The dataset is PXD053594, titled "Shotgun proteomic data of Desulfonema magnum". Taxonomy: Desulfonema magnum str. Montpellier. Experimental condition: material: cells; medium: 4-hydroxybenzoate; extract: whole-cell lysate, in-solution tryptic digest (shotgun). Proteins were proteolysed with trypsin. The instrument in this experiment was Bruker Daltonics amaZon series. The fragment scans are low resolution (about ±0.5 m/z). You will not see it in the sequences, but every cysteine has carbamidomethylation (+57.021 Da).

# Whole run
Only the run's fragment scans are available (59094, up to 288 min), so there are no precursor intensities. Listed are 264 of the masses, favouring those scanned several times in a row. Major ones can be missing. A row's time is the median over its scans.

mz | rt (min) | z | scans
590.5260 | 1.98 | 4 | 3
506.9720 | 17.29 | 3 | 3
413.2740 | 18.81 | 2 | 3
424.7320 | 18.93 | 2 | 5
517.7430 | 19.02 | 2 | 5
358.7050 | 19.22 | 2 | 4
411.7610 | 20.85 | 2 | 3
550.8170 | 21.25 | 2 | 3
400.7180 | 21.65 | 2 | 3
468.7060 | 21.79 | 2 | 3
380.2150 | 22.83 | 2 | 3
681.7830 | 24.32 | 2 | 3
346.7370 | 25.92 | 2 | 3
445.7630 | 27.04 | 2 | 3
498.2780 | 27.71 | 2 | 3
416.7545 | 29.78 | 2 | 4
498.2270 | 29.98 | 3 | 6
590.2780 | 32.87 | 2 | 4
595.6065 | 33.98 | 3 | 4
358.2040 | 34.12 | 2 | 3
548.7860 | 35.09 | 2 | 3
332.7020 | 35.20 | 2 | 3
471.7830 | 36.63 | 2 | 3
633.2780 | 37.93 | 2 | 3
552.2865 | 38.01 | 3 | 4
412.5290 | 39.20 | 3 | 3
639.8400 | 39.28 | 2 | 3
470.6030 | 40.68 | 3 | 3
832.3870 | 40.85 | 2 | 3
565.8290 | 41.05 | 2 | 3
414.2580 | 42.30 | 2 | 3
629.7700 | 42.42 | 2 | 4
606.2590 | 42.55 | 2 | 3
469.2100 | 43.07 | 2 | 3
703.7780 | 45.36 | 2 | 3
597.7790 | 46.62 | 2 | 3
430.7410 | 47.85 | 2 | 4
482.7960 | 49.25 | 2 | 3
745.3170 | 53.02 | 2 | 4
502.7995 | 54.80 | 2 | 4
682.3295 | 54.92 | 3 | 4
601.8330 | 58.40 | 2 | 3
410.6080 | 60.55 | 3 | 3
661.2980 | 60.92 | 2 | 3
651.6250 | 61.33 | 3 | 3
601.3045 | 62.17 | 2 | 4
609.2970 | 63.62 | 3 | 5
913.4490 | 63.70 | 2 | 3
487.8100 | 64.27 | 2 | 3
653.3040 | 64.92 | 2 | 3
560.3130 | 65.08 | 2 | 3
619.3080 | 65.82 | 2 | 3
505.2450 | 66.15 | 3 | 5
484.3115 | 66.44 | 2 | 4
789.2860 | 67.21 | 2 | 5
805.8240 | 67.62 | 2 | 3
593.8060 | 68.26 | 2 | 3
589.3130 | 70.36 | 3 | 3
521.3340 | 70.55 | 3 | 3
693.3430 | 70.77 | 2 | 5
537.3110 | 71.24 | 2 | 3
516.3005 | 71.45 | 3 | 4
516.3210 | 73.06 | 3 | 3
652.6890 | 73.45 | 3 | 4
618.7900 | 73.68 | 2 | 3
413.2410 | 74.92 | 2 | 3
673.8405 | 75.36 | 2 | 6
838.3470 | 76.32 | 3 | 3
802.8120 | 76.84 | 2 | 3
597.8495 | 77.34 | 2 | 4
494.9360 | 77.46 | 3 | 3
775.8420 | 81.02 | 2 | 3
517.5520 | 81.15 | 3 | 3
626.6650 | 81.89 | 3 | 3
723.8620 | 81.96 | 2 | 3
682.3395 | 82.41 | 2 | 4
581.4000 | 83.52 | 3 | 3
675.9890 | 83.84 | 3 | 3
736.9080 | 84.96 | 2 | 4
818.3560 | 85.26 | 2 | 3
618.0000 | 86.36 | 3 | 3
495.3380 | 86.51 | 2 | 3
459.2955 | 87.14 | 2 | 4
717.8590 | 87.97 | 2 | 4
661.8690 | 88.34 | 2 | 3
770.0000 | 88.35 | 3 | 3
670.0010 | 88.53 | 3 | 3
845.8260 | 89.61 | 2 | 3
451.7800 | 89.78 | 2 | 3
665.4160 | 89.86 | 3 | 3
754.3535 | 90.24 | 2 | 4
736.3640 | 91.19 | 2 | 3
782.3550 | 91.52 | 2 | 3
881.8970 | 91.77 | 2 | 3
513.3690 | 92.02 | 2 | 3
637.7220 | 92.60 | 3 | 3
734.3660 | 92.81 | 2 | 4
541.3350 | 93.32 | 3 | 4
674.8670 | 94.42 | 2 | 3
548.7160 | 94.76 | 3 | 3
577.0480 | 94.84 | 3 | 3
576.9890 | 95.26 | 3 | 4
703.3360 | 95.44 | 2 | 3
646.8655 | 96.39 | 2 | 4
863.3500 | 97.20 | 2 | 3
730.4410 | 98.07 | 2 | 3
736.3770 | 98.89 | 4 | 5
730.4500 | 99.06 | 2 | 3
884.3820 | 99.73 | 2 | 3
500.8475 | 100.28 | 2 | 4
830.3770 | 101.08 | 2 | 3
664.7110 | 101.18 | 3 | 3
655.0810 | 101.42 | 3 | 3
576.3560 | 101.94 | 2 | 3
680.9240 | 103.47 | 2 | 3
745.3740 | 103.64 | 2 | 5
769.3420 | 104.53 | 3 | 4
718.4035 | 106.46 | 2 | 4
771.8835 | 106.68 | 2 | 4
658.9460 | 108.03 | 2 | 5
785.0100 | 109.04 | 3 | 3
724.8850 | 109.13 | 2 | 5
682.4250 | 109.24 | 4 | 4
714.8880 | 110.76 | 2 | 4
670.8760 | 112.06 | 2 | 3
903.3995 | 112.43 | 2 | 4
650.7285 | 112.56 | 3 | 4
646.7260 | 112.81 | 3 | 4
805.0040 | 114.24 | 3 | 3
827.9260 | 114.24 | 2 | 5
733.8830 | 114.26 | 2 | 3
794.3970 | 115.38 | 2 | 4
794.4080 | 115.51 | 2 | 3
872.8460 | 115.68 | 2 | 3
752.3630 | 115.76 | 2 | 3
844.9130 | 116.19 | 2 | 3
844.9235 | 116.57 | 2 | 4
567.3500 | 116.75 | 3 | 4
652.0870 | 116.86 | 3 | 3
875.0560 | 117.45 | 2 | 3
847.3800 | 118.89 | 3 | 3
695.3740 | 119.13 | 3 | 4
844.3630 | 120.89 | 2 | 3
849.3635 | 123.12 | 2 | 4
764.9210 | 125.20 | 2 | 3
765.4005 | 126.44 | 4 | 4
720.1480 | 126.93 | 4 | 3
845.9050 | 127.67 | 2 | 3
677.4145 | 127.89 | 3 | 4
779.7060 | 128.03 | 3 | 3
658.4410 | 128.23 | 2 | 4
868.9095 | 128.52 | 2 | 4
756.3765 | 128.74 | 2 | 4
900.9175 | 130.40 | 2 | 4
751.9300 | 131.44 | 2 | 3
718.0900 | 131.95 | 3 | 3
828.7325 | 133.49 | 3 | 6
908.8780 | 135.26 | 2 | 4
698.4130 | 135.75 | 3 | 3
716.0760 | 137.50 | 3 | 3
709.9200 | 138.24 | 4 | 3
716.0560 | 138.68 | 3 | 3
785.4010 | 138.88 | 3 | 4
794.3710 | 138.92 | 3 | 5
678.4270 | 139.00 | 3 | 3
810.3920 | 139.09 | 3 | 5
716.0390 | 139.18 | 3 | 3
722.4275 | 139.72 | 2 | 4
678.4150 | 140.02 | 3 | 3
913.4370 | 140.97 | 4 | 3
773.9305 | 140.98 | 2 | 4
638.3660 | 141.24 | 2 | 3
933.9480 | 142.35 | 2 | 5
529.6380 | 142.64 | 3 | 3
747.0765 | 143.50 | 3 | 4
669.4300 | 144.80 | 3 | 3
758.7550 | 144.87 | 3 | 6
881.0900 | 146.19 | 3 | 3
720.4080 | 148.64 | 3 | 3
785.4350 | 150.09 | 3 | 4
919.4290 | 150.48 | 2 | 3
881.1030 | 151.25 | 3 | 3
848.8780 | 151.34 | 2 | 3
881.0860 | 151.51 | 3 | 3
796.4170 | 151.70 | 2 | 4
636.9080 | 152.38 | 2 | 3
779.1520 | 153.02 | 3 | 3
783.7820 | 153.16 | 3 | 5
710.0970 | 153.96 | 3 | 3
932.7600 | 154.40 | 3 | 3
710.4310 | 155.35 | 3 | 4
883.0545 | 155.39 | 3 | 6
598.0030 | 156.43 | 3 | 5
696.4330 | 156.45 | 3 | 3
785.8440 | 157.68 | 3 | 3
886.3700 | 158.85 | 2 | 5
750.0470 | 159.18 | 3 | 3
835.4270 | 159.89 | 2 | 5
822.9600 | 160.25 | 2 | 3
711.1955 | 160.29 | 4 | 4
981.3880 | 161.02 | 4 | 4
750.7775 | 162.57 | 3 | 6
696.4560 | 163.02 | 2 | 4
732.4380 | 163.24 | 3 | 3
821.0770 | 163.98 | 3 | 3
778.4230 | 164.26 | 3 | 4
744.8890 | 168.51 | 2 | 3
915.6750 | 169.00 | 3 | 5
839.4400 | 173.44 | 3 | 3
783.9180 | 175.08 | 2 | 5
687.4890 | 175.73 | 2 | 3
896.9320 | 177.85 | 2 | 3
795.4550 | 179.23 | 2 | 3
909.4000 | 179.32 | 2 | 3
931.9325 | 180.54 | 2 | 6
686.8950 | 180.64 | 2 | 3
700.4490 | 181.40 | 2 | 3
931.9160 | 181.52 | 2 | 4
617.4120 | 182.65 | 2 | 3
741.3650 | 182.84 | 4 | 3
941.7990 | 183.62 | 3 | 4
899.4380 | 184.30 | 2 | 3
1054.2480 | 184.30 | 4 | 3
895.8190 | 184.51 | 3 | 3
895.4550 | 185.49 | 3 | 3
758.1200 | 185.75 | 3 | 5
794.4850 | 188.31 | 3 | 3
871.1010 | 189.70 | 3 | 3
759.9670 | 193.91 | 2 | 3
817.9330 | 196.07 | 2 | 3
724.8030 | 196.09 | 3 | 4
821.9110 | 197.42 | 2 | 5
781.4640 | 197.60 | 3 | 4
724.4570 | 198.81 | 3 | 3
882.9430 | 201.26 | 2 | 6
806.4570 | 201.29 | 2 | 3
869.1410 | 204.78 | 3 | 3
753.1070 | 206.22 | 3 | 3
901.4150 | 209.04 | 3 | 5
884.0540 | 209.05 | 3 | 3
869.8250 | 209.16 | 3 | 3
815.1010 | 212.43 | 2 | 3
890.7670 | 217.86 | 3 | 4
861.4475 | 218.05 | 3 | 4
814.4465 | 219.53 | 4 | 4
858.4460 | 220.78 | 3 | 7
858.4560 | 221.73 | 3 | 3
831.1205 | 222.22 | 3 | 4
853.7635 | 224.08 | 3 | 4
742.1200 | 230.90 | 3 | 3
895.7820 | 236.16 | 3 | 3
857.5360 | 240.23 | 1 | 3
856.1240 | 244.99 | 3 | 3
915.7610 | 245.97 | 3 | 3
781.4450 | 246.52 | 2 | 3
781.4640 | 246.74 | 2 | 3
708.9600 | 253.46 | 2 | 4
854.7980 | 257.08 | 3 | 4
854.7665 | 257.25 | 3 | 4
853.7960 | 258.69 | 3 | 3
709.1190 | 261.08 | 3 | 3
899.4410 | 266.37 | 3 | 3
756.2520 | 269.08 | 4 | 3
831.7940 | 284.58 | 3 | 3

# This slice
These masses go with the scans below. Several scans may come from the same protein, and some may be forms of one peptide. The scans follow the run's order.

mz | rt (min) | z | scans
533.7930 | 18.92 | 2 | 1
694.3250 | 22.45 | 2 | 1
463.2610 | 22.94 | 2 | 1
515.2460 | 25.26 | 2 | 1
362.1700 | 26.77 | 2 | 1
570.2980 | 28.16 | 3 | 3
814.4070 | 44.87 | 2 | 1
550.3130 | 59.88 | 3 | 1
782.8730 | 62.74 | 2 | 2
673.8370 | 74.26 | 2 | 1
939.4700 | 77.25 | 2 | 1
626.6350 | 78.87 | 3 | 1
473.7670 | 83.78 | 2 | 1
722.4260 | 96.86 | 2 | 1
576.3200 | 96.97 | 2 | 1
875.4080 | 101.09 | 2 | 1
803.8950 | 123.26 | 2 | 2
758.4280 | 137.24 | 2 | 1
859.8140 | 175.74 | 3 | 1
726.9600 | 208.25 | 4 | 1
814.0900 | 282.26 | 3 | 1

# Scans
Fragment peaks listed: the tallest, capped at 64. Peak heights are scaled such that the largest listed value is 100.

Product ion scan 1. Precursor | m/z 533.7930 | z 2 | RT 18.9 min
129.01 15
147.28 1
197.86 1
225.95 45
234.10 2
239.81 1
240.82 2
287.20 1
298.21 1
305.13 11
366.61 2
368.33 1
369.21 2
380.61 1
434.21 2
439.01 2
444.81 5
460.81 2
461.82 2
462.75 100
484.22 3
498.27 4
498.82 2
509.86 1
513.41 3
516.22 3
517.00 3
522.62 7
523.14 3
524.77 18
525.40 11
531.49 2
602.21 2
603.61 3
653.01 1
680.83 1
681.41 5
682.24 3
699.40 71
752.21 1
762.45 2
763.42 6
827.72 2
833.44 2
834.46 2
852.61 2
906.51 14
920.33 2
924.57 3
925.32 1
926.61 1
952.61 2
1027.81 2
Fragment annotation: 129.01 y1-H2O | 305.13 y3 | 460.81 b10++ | 462.75 y9++ | 498.27 y10++ | 513.41 y5-H2O | 524.77 parent-H2O++ | 681.41 y7-H2O | 699.40 y7 | 762.45 b8 | 833.44 b9 | 906.51 y9-H2O | 920.33 b10 | 924.57 y9
Assignment: AAPKPAPEASK (high, 99%)

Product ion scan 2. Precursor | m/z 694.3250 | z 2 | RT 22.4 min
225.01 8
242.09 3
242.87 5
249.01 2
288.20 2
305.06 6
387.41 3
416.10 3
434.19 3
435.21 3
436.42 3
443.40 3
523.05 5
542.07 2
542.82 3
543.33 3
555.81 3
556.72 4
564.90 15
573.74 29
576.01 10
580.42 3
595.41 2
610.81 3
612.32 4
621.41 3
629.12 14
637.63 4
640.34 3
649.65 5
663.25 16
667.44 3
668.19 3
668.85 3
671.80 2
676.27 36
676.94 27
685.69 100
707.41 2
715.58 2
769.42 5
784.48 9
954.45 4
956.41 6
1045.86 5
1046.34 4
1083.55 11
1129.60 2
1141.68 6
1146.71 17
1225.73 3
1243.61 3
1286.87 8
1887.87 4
Fragment annotation: 225.01 b2-NH3 | 242.09 b2 | 288.20 y3-NH3 | 434.19 y4 | 564.90 y10-H2O++ | 573.74 y10++ | 629.12 y11-H2O++ | 667.44 y6-H2O | 685.69 parent-H2O++ | 784.48 y7 | 954.45 b8 | 1083.55 b9 | 1129.60 y10-NH3 | 1146.71 y10
Assignment: LQTTCVNHEGTK (high, 99%)

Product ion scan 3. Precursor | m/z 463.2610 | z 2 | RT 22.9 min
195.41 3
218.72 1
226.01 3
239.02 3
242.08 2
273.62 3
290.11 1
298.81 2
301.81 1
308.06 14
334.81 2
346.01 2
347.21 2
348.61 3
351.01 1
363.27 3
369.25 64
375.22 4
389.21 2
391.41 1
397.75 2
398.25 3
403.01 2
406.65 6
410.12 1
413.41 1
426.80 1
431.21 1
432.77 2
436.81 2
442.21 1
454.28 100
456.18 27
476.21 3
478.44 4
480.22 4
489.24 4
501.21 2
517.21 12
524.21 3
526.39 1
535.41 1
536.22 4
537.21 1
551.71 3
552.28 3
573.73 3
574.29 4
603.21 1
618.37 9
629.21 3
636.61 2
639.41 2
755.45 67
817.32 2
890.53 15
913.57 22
Fragment annotation: 308.06 b3 | 369.25 y7-H2O++ | 375.22 y3 | 397.75 y8-H2O++ | 406.65 y8++ | 454.28 parent-H2O++ | 480.22 b5 | 517.21 y5 | 618.37 y6 | 755.45 y7
Assignment: LGHTAASIR (high, 98%)

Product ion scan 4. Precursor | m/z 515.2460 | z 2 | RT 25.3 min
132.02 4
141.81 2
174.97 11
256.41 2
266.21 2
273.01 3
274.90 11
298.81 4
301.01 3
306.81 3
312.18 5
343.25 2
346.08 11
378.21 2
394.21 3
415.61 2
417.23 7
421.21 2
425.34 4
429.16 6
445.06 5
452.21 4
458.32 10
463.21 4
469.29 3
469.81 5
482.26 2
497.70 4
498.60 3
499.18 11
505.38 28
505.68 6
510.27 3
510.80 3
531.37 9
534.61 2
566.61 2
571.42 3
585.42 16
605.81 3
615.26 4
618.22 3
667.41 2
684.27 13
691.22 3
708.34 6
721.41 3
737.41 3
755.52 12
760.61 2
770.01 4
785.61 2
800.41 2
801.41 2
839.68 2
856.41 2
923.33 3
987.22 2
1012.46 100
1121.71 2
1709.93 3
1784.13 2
Fragment annotation: 174.97 y1 | 274.90 b2 | 312.18 y2 | 346.08 b3 | 378.21 y6++ | 417.23 a4 | 425.34 y3 | 445.06 b4 | 458.32 y7++ | 585.42 y4 | 684.27 y5 | 737.41 y6-H2O | 755.52 y6
Assignment: NCAVCIHR (high, 99%)

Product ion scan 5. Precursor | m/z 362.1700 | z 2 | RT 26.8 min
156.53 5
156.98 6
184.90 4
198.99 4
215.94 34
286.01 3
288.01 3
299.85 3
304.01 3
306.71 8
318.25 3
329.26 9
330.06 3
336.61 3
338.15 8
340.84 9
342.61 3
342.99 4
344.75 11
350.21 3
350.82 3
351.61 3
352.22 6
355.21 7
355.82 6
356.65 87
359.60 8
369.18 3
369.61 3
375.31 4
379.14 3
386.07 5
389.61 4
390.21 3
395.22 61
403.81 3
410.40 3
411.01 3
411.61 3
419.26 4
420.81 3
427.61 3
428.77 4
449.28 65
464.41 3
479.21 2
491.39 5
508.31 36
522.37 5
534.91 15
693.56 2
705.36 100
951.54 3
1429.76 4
Fragment annotation: none made
Assignment: unknown

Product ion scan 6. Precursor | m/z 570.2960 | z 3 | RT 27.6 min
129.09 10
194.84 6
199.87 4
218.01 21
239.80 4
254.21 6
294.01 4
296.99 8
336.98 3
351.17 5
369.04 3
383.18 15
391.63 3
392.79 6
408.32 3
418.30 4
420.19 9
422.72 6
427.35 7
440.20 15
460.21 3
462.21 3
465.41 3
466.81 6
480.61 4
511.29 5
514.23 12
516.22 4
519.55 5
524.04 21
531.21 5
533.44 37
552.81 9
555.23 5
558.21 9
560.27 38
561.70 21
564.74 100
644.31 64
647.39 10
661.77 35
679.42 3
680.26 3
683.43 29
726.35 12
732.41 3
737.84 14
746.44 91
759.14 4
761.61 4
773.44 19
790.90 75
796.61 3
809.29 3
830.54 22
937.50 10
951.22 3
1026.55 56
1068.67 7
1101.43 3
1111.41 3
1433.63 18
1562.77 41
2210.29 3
Fragment annotation: 129.09 y1-H2O | 218.01 y2 | 418.30 y4 | 440.20 b8++ | 465.41 y9++ | 466.81 b9-H2O++ | 514.23 y10++ | 533.44 b10++ | 555.23 b5 | 564.74 parent-H2O+++ | 644.31 y6 | 661.77 y13++ | 683.43 b6 | 726.35 y14++ | 737.84 b14-NH3++ or b14-H2O++ | 746.44 b14++ | 790.90 y15++ | 830.54 y8 | 1026.55 y10 | 1562.77 b15
Assignment: KEEPAKPVADPEAEAK (high, 99%)

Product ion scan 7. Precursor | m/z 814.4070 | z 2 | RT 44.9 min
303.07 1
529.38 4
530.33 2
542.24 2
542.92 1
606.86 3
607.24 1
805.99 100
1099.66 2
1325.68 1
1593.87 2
Fragment annotation: 529.38 y4 | 530.33 y4 M+1 | 606.86 y11++ | 1099.66 b11 | 1325.68 b13
Assignment: QTADEAPTLGDPEKR (fairly high, 90%)

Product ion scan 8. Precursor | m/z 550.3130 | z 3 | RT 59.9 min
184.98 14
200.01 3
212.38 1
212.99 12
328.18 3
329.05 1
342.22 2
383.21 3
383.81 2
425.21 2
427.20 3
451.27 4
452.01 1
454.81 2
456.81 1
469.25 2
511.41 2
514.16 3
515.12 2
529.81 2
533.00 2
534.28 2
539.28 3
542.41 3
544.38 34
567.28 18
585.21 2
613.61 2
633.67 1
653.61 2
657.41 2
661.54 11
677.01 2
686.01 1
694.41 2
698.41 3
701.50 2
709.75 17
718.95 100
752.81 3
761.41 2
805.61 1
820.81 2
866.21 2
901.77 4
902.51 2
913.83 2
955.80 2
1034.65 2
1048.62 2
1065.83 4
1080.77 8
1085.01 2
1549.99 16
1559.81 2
Fragment annotation: 184.98 a2 | 212.99 b2 | 328.18 b3 | 383.21 y7++ | 427.20 y8++ | 451.27 y4-H2O | 514.16 b5 | 533.00 y10++ | 544.38 parent-H2O+++ | 567.28 b6-H2O | 661.54 y13++ | 698.41 b7 | 709.75 y14-H2O++ | 718.95 y14++ | 1034.65 b11-H2O | 1549.99 y15
Assignment: VLDGEAIVSAPKPPKK (high, 99%)

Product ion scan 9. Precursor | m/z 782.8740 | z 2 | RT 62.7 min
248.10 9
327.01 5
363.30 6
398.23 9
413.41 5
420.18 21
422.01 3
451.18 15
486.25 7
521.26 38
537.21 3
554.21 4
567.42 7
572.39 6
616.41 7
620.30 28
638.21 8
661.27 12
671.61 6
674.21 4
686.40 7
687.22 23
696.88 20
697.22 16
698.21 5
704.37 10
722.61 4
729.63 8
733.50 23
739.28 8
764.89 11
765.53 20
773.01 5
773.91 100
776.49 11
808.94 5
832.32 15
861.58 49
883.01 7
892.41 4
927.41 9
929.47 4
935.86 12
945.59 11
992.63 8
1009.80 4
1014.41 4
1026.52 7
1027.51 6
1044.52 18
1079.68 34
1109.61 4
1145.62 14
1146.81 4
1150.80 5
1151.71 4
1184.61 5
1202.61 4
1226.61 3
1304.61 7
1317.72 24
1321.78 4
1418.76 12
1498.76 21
Fragment annotation: 248.10 y2 | 363.30 y3 | 398.23 b5-NH3 | 420.18 y4 | 486.25 b6 | 521.26 y5 | 620.30 y6 | 661.27 y13++ | 686.40 b8-H2O | 687.22 b8-NH3 | 696.88 y14++ | 704.37 b8 | 733.50 y7 | 773.91 parent-H2O++ | 832.32 b9 | 861.58 y8 | 927.41 b10-H2O | 945.59 b10 | 992.63 y9 | 1026.52 b11-H2O | 1044.52 b11 | 1079.68 y10 | 1145.62 b12 | 1146.81 b12 M+1 | 1150.80 y11 | 1151.71 y11 M+1 | 1184.61 b13-H2O | 1202.61 b13 | 1304.61 y13-NH3 | 1317.72 b14 | 1321.78 y13 | 1418.76 b15
Assignment: TAAGNASMQIVTGDTK (high, 99%)

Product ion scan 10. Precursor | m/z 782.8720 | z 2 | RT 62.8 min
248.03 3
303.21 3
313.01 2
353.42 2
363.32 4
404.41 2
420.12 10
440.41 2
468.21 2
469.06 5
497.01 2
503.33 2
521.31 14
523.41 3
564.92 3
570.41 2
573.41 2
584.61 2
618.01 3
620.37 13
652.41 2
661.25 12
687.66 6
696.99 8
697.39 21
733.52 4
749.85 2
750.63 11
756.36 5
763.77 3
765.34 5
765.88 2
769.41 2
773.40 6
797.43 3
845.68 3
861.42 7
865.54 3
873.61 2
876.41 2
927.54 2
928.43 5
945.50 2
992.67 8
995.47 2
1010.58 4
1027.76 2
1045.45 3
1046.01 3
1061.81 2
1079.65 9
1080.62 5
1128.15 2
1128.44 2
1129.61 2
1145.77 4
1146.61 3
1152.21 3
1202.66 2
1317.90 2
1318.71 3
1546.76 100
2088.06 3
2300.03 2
The same precursor as scan 9 and at about the same time. Recurring here: that scan's y5, y6, y7, y8, y9, y10, y13++ and y14++.
Fragment annotation: 248.03 y2 | 363.32 y3 | 420.12 y4 | 468.21 b6-H2O | 497.01 y9++ | 503.33 y5-H2O | 521.31 y5 | 573.41 b7 | 620.37 y6 | 652.41 y13-H2O++ | 661.25 y13++ | 696.99 y14++ | 733.52 y7 | 861.42 y8 | 927.54 b10-H2O | 928.43 b10-NH3 | 945.50 b10 | 992.67 y9 | 1027.76 b11-NH3 | 1079.65 y10 | 1080.62 y10 M+1 | 1128.44 b12-NH3 | 1129.61 b12-NH3 M+1 | 1145.77 b12 | 1146.61 b12 M+1 | 1202.66 b13
Assignment: TAAGNASMQIVTGDTK (high, 99%)

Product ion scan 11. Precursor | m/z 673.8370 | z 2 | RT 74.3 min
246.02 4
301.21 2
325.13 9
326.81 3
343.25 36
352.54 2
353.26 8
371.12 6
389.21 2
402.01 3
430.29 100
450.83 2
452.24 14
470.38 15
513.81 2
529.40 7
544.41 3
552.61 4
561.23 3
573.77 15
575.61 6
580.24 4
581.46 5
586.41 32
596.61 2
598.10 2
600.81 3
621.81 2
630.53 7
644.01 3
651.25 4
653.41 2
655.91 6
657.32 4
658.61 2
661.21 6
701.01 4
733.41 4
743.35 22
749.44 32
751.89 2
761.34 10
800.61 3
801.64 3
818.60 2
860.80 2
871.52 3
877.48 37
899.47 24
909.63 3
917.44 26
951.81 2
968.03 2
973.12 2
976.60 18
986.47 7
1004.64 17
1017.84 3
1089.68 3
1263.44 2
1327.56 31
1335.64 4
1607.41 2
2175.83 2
Fragment annotation: 325.13 y3-H2O | 343.25 y3 | 430.29 b3 | 529.40 y4 | 657.32 y6 | 800.61 b7-H2O | 818.60 b7 | 899.47 y8-H2O | 917.44 y8 | 976.60 a8 | 986.47 b8-H2O | 1004.64 b8
Assignment: ICRPYGAWPAR (fairly high, 95%)

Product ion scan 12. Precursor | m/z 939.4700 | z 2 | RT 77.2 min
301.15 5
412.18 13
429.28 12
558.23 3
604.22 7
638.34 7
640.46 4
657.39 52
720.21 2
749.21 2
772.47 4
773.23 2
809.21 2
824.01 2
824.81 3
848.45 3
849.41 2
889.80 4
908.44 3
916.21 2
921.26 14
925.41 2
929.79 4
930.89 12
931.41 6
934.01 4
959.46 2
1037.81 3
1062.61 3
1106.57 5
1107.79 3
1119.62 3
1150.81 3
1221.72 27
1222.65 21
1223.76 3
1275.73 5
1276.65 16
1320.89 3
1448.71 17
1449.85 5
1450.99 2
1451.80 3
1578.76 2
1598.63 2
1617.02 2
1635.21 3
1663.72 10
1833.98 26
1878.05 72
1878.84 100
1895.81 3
Fragment annotation: 301.15 y3 | 412.18 y4-NH3 | 429.28 y4 | 558.23 y5 | 638.34 y11++ | 640.46 y6-NH3 | 657.39 y6 | 772.47 y7 | 959.46 b9 | 1106.57 b10 | 1119.62 y10 | 1221.72 b11 | 1222.65 b11 M+1 | 1275.73 y11 | 1320.89 b12 | 1663.72 y15
Assignment: TLSEGDRVTFDVEQGPK (high, 99%)

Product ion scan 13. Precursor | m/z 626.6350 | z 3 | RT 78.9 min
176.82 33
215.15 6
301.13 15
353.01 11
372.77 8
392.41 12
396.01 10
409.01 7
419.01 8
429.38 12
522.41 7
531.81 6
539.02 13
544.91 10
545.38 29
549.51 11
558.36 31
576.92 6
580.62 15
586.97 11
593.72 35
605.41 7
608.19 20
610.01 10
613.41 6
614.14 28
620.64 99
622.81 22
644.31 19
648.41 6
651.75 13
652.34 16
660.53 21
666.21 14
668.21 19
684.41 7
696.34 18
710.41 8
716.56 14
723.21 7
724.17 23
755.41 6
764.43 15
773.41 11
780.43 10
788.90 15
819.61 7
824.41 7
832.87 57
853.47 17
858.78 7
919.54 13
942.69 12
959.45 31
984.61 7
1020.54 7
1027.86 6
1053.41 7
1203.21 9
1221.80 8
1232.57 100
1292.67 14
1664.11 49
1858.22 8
The same neutral mass as scan 12, in a different charge state, but 2 min later. Recurring here: scan 12's b9, b11, y3, y4, y5 and y15.
Fragment annotation: 215.15 b2 | 301.13 y3 | 429.38 y4 | 544.91 b10-H2O++ | 549.51 y15-H2O+++ | 558.36 y5 | 620.64 parent-H2O+++ | 651.75 b12-H2O++ | 696.34 y12++ | 716.56 b13-H2O++ | 724.17 y13++ | 755.41 y7-NH3 | 788.90 y14++ | 832.87 y15++ | 919.54 y8 | 959.45 b9 | 1020.54 y9 | 1221.80 b11 | 1664.11 y15
Assignment: TLSEGDRVTFDVEQGPK (high, 99%)

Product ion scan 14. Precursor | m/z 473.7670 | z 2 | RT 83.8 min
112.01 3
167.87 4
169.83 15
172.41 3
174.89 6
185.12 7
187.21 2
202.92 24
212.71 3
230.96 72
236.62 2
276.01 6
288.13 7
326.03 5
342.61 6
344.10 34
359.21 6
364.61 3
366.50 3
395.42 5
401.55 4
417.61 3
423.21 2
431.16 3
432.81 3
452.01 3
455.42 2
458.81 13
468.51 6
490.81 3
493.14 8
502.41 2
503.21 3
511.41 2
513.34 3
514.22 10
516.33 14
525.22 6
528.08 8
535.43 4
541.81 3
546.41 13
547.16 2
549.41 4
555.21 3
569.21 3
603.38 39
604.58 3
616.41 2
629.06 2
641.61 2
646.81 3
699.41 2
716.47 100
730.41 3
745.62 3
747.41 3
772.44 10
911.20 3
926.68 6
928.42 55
Fragment annotation: 202.92 a2 | 230.96 b2 | 288.13 y2 | 344.10 b3 | 431.16 b4 | 516.33 y4 | 528.08 b5-H2O | 546.41 b5 | 603.38 y5 | 604.58 y5 M+1 | 699.41 y6-NH3 | 716.47 y6 | 772.44 b7
Assignment: TELSDIIR (high, 98%)

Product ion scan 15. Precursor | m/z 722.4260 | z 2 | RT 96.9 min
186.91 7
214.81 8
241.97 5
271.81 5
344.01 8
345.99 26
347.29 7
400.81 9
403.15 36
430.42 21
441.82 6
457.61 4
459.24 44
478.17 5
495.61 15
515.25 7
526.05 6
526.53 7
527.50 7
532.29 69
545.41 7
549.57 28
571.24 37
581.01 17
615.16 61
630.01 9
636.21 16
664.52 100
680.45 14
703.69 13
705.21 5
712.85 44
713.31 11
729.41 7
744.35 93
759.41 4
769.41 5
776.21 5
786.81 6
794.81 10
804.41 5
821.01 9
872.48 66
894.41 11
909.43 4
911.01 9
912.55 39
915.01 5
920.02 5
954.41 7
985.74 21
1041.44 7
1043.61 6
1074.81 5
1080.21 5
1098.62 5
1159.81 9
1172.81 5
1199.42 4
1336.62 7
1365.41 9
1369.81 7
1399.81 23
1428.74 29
Fragment annotation: none made
Assignment: unknown

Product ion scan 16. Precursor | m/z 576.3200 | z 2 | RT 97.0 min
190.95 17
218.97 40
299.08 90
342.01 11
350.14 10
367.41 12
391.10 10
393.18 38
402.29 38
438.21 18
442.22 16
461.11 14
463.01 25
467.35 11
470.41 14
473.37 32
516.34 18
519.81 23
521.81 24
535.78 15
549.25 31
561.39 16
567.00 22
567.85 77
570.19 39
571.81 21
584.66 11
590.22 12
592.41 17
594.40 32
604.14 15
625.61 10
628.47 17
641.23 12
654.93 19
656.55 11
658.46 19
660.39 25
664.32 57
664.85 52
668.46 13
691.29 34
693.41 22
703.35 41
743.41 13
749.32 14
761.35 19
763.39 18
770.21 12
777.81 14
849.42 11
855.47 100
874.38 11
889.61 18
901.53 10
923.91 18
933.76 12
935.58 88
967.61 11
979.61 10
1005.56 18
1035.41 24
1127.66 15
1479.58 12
Fragment annotation: 190.95 a2 | 218.97 b2 | 350.14 b3 | 461.11 y5 | 467.35 y9++ | 590.22 y6 | 691.29 b6 | 703.35 y7 | 849.42 b8 | 1005.56 b10
Assignment: AFMVLESAGVK (fairly high, 90%)

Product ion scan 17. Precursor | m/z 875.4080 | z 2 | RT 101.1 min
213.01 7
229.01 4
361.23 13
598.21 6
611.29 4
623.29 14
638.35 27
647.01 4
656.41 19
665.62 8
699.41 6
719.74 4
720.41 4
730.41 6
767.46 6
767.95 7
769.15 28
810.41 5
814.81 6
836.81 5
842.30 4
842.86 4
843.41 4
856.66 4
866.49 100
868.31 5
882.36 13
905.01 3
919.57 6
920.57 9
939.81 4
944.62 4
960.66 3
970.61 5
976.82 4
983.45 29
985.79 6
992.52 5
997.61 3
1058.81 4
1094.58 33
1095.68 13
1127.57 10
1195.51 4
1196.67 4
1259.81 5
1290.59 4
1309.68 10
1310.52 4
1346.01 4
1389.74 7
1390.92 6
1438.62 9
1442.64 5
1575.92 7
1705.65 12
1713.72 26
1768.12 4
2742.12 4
Fragment annotation: 213.01 b2 | 361.23 y2 | 598.21 y10++ | 623.29 y4 | 638.35 b6-H2O | 656.41 b6 | 719.74 y12++ | 767.46 y6 | 769.15 y13++ | 866.49 parent-H2O++ | 868.31 b8 | 882.36 y7 | 983.45 b9 | 997.61 y8 | 1094.58 y9 | 1095.68 y9 M+1 | 1127.57 b11 | 1195.51 y10 | 1290.59 b12 | 1309.68 y11 | 1310.52 y11 M+1 | 1389.74 b13 | 1390.92 b13 M+1 | 1438.62 y12 | 1575.92 b14
Assignment: VIVENTPDDGSYVWR (high, 99%)

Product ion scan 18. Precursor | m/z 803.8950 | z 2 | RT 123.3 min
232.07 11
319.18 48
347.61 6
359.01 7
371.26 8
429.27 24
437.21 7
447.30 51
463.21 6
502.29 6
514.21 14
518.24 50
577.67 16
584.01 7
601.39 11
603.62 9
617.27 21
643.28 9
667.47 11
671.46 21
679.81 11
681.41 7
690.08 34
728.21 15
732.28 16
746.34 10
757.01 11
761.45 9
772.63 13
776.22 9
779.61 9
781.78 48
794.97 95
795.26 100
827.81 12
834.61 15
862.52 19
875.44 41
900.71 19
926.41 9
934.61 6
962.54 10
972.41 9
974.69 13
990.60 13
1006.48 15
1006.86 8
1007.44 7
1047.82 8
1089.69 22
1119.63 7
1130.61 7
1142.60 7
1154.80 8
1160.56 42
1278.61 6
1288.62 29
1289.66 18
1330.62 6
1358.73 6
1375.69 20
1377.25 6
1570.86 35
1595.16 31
Fragment annotation: 232.07 y2 | 319.18 y3 | 429.27 y4-H2O or y8-H2O++ | 447.30 y4 | 518.24 y5 | 601.39 b6 | 617.27 y6 | 690.08 y13++ | 732.28 b7 | 746.34 y7 | 795.26 parent-H2O++ | 875.44 y8 | 972.41 b9-H2O | 1006.48 y9 | 1119.63 y10 | 1142.60 b11-H2O | 1160.56 b11 | 1288.62 b12 | 1289.66 b12 M+1 | 1358.73 b13-NH3 | 1375.69 b13
Assignment: EVMGALMEEVAQSGR (high, 99%)

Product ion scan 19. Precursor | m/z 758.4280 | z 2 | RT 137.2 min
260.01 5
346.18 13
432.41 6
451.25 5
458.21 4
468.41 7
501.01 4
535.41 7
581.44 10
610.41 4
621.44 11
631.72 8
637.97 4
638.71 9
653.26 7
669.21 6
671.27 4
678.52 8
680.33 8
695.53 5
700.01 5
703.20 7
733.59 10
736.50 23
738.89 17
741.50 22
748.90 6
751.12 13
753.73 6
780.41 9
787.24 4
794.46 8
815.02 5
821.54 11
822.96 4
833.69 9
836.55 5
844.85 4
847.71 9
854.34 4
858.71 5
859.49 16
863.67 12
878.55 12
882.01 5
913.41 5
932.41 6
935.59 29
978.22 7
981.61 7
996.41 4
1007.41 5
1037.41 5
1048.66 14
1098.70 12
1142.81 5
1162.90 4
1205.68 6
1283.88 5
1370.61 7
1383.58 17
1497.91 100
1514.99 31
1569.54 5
Fragment annotation: 451.25 b4-NH3 | 468.41 b4 | 581.44 b5 or y11++ | 621.44 b6-NH3 | 637.97 y12++ | 678.52 b7-NH3 | 695.53 b7 | 821.54 y7 | 863.67 b9 | 878.55 y8 | 935.59 y9 | 1048.66 y10
Assignment: QILIIGGPAPYFAR (fairly high, 90%)

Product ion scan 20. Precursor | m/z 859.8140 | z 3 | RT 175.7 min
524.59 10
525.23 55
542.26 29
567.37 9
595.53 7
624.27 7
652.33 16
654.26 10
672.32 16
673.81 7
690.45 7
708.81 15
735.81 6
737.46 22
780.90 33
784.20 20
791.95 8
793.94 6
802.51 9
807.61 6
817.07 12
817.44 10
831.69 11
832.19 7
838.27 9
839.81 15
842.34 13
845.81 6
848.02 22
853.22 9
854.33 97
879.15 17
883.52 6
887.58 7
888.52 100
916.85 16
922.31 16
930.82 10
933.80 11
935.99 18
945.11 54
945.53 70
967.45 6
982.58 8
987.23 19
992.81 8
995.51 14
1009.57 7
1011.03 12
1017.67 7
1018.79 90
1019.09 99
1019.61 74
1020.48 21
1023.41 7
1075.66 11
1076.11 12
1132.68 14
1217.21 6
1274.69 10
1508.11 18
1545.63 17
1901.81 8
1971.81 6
Fragment annotation: 525.23 b6-NH3 | 542.26 b6 | 567.37 y5 | 652.33 y13++ | 672.32 b7-NH3 | 708.81 y14++ | 737.46 y15++ | 780.90 y16++ | 802.51 b8 | 817.44 y24+++ | 831.69 y17++ | 888.52 y18++ | 945.53 y19++ | 1009.57 y20-H2O++ | 1017.67 b10 | 1018.79 y20++ | 1274.69 b13
Assignment: GAADNIFINTSGIGLIPAVADIAVHK (fairly high, 90%)

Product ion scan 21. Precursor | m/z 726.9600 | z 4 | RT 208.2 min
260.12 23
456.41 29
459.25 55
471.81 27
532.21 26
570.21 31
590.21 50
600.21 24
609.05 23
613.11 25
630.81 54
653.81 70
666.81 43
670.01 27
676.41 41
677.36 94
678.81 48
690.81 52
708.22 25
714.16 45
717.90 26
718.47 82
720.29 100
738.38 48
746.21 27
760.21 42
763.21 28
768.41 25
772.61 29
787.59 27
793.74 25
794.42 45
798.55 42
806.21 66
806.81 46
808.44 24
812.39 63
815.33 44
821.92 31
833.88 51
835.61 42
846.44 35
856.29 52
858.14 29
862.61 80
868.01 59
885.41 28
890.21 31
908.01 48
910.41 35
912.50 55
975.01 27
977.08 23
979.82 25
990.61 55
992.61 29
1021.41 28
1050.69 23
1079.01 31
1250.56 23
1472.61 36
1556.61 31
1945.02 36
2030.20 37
Fragment annotation: none made
Assignment: unknown

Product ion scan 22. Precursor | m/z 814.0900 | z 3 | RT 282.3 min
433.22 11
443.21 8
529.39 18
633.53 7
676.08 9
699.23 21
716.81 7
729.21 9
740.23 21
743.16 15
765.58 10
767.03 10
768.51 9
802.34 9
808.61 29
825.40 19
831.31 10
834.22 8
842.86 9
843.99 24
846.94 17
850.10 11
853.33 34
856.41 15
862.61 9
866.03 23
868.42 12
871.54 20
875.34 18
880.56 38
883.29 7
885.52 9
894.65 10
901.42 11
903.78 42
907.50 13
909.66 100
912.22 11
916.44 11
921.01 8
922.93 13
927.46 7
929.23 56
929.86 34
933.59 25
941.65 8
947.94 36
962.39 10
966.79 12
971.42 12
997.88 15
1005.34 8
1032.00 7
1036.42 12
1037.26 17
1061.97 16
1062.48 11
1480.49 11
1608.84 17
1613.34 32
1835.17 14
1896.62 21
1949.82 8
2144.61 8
Fragment annotation: none made
Assignment: not identified

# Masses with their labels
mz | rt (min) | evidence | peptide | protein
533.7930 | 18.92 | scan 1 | AAPKPAPEASK | cdhD
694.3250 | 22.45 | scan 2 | LQTTCVNHEGTK | Dehydratase domain-containing protein, MaoC-like (A0A975BNJ6)
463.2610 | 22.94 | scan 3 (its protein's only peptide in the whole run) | LGHTAASIR | rplF (rests on one peptide)
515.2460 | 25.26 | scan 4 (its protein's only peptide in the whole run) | NCAVCIHR | 4Fe-4S cluster protein (A0A975BVS8) (rests on one peptide)
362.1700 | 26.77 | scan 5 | unlabelled | -
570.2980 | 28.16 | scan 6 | KEEPAKPVADPEAEAK | cdhD
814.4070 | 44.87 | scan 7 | QTADEAPTLGDPEKR | cdhD
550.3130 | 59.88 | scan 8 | VLDGEAIVSAPKPPKK | Dehydratase domain-containing protein, MaoC-like (A0A975BNJ6)
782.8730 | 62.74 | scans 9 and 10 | TAAGNASMQIVTGDTK | hypE
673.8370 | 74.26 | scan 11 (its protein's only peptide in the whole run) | ICRPYGAWPAR | Uncharacterized protein (A0A975GRA8) (rests on one peptide)
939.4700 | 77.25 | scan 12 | TLSEGDRVTFDVEQGPK | cspA4
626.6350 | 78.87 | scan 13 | TLSEGDRVTFDVEQGPK | cspA4
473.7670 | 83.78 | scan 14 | TELSDIIR | DUF1566 (A0A975BEP1)
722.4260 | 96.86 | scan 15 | unlabelled | -
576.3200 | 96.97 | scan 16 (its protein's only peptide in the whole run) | AFMVLESAGVK | Dinitrogenase iron-molybdenum cofactor domain-containing protein (A0A975BP89) (rests on one peptide)
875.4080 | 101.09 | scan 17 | VIVENTPDDGSYVWR | DUF1566 (A0A975BEP1)
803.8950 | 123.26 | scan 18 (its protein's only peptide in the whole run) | EVMGALMEEVAQSGR | Cyclic nucleotide-binding domain-containing protein (A0A975BL31) (rests on one peptide)
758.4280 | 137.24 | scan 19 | QILIIGGPAPYFAR | Hydantoinase/oxoprolinase (A0A975BUT3)
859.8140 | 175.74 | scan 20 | GAADNIFINTSGIGLIPAVADIAVHK | hypE
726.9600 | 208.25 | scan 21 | unlabelled | -
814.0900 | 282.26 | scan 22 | unlabelled | -

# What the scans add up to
- Scans 1, 6 and 7: 3 peptides of Acetyl-CoA decarbonylase/synthase complex, subunit delta (cdhD, A0A975BGJ1). These scans cover residues 260-274, 358-368 and 386-401 of its 516 residues.
- Scans 2 and 8: 2 peptides of Dehydratase domain-containing protein, MaoC-like (dnm_047770, A0A975BNJ6). These scans cover residues 116-143 of its 143 residues.
- Scans 9, 10 and 20: 2 peptides of Carbamoyl dehydratase (hypE, A0A975BL17). These scans cover residues 115-130 and 135-160 of its 336 residues.
- Scans 14 and 17: 2 peptides of DUF1566 (dnm_003280, A0A975BEP1). These scans cover residues 198-212 and 262-269 of its 280 residues.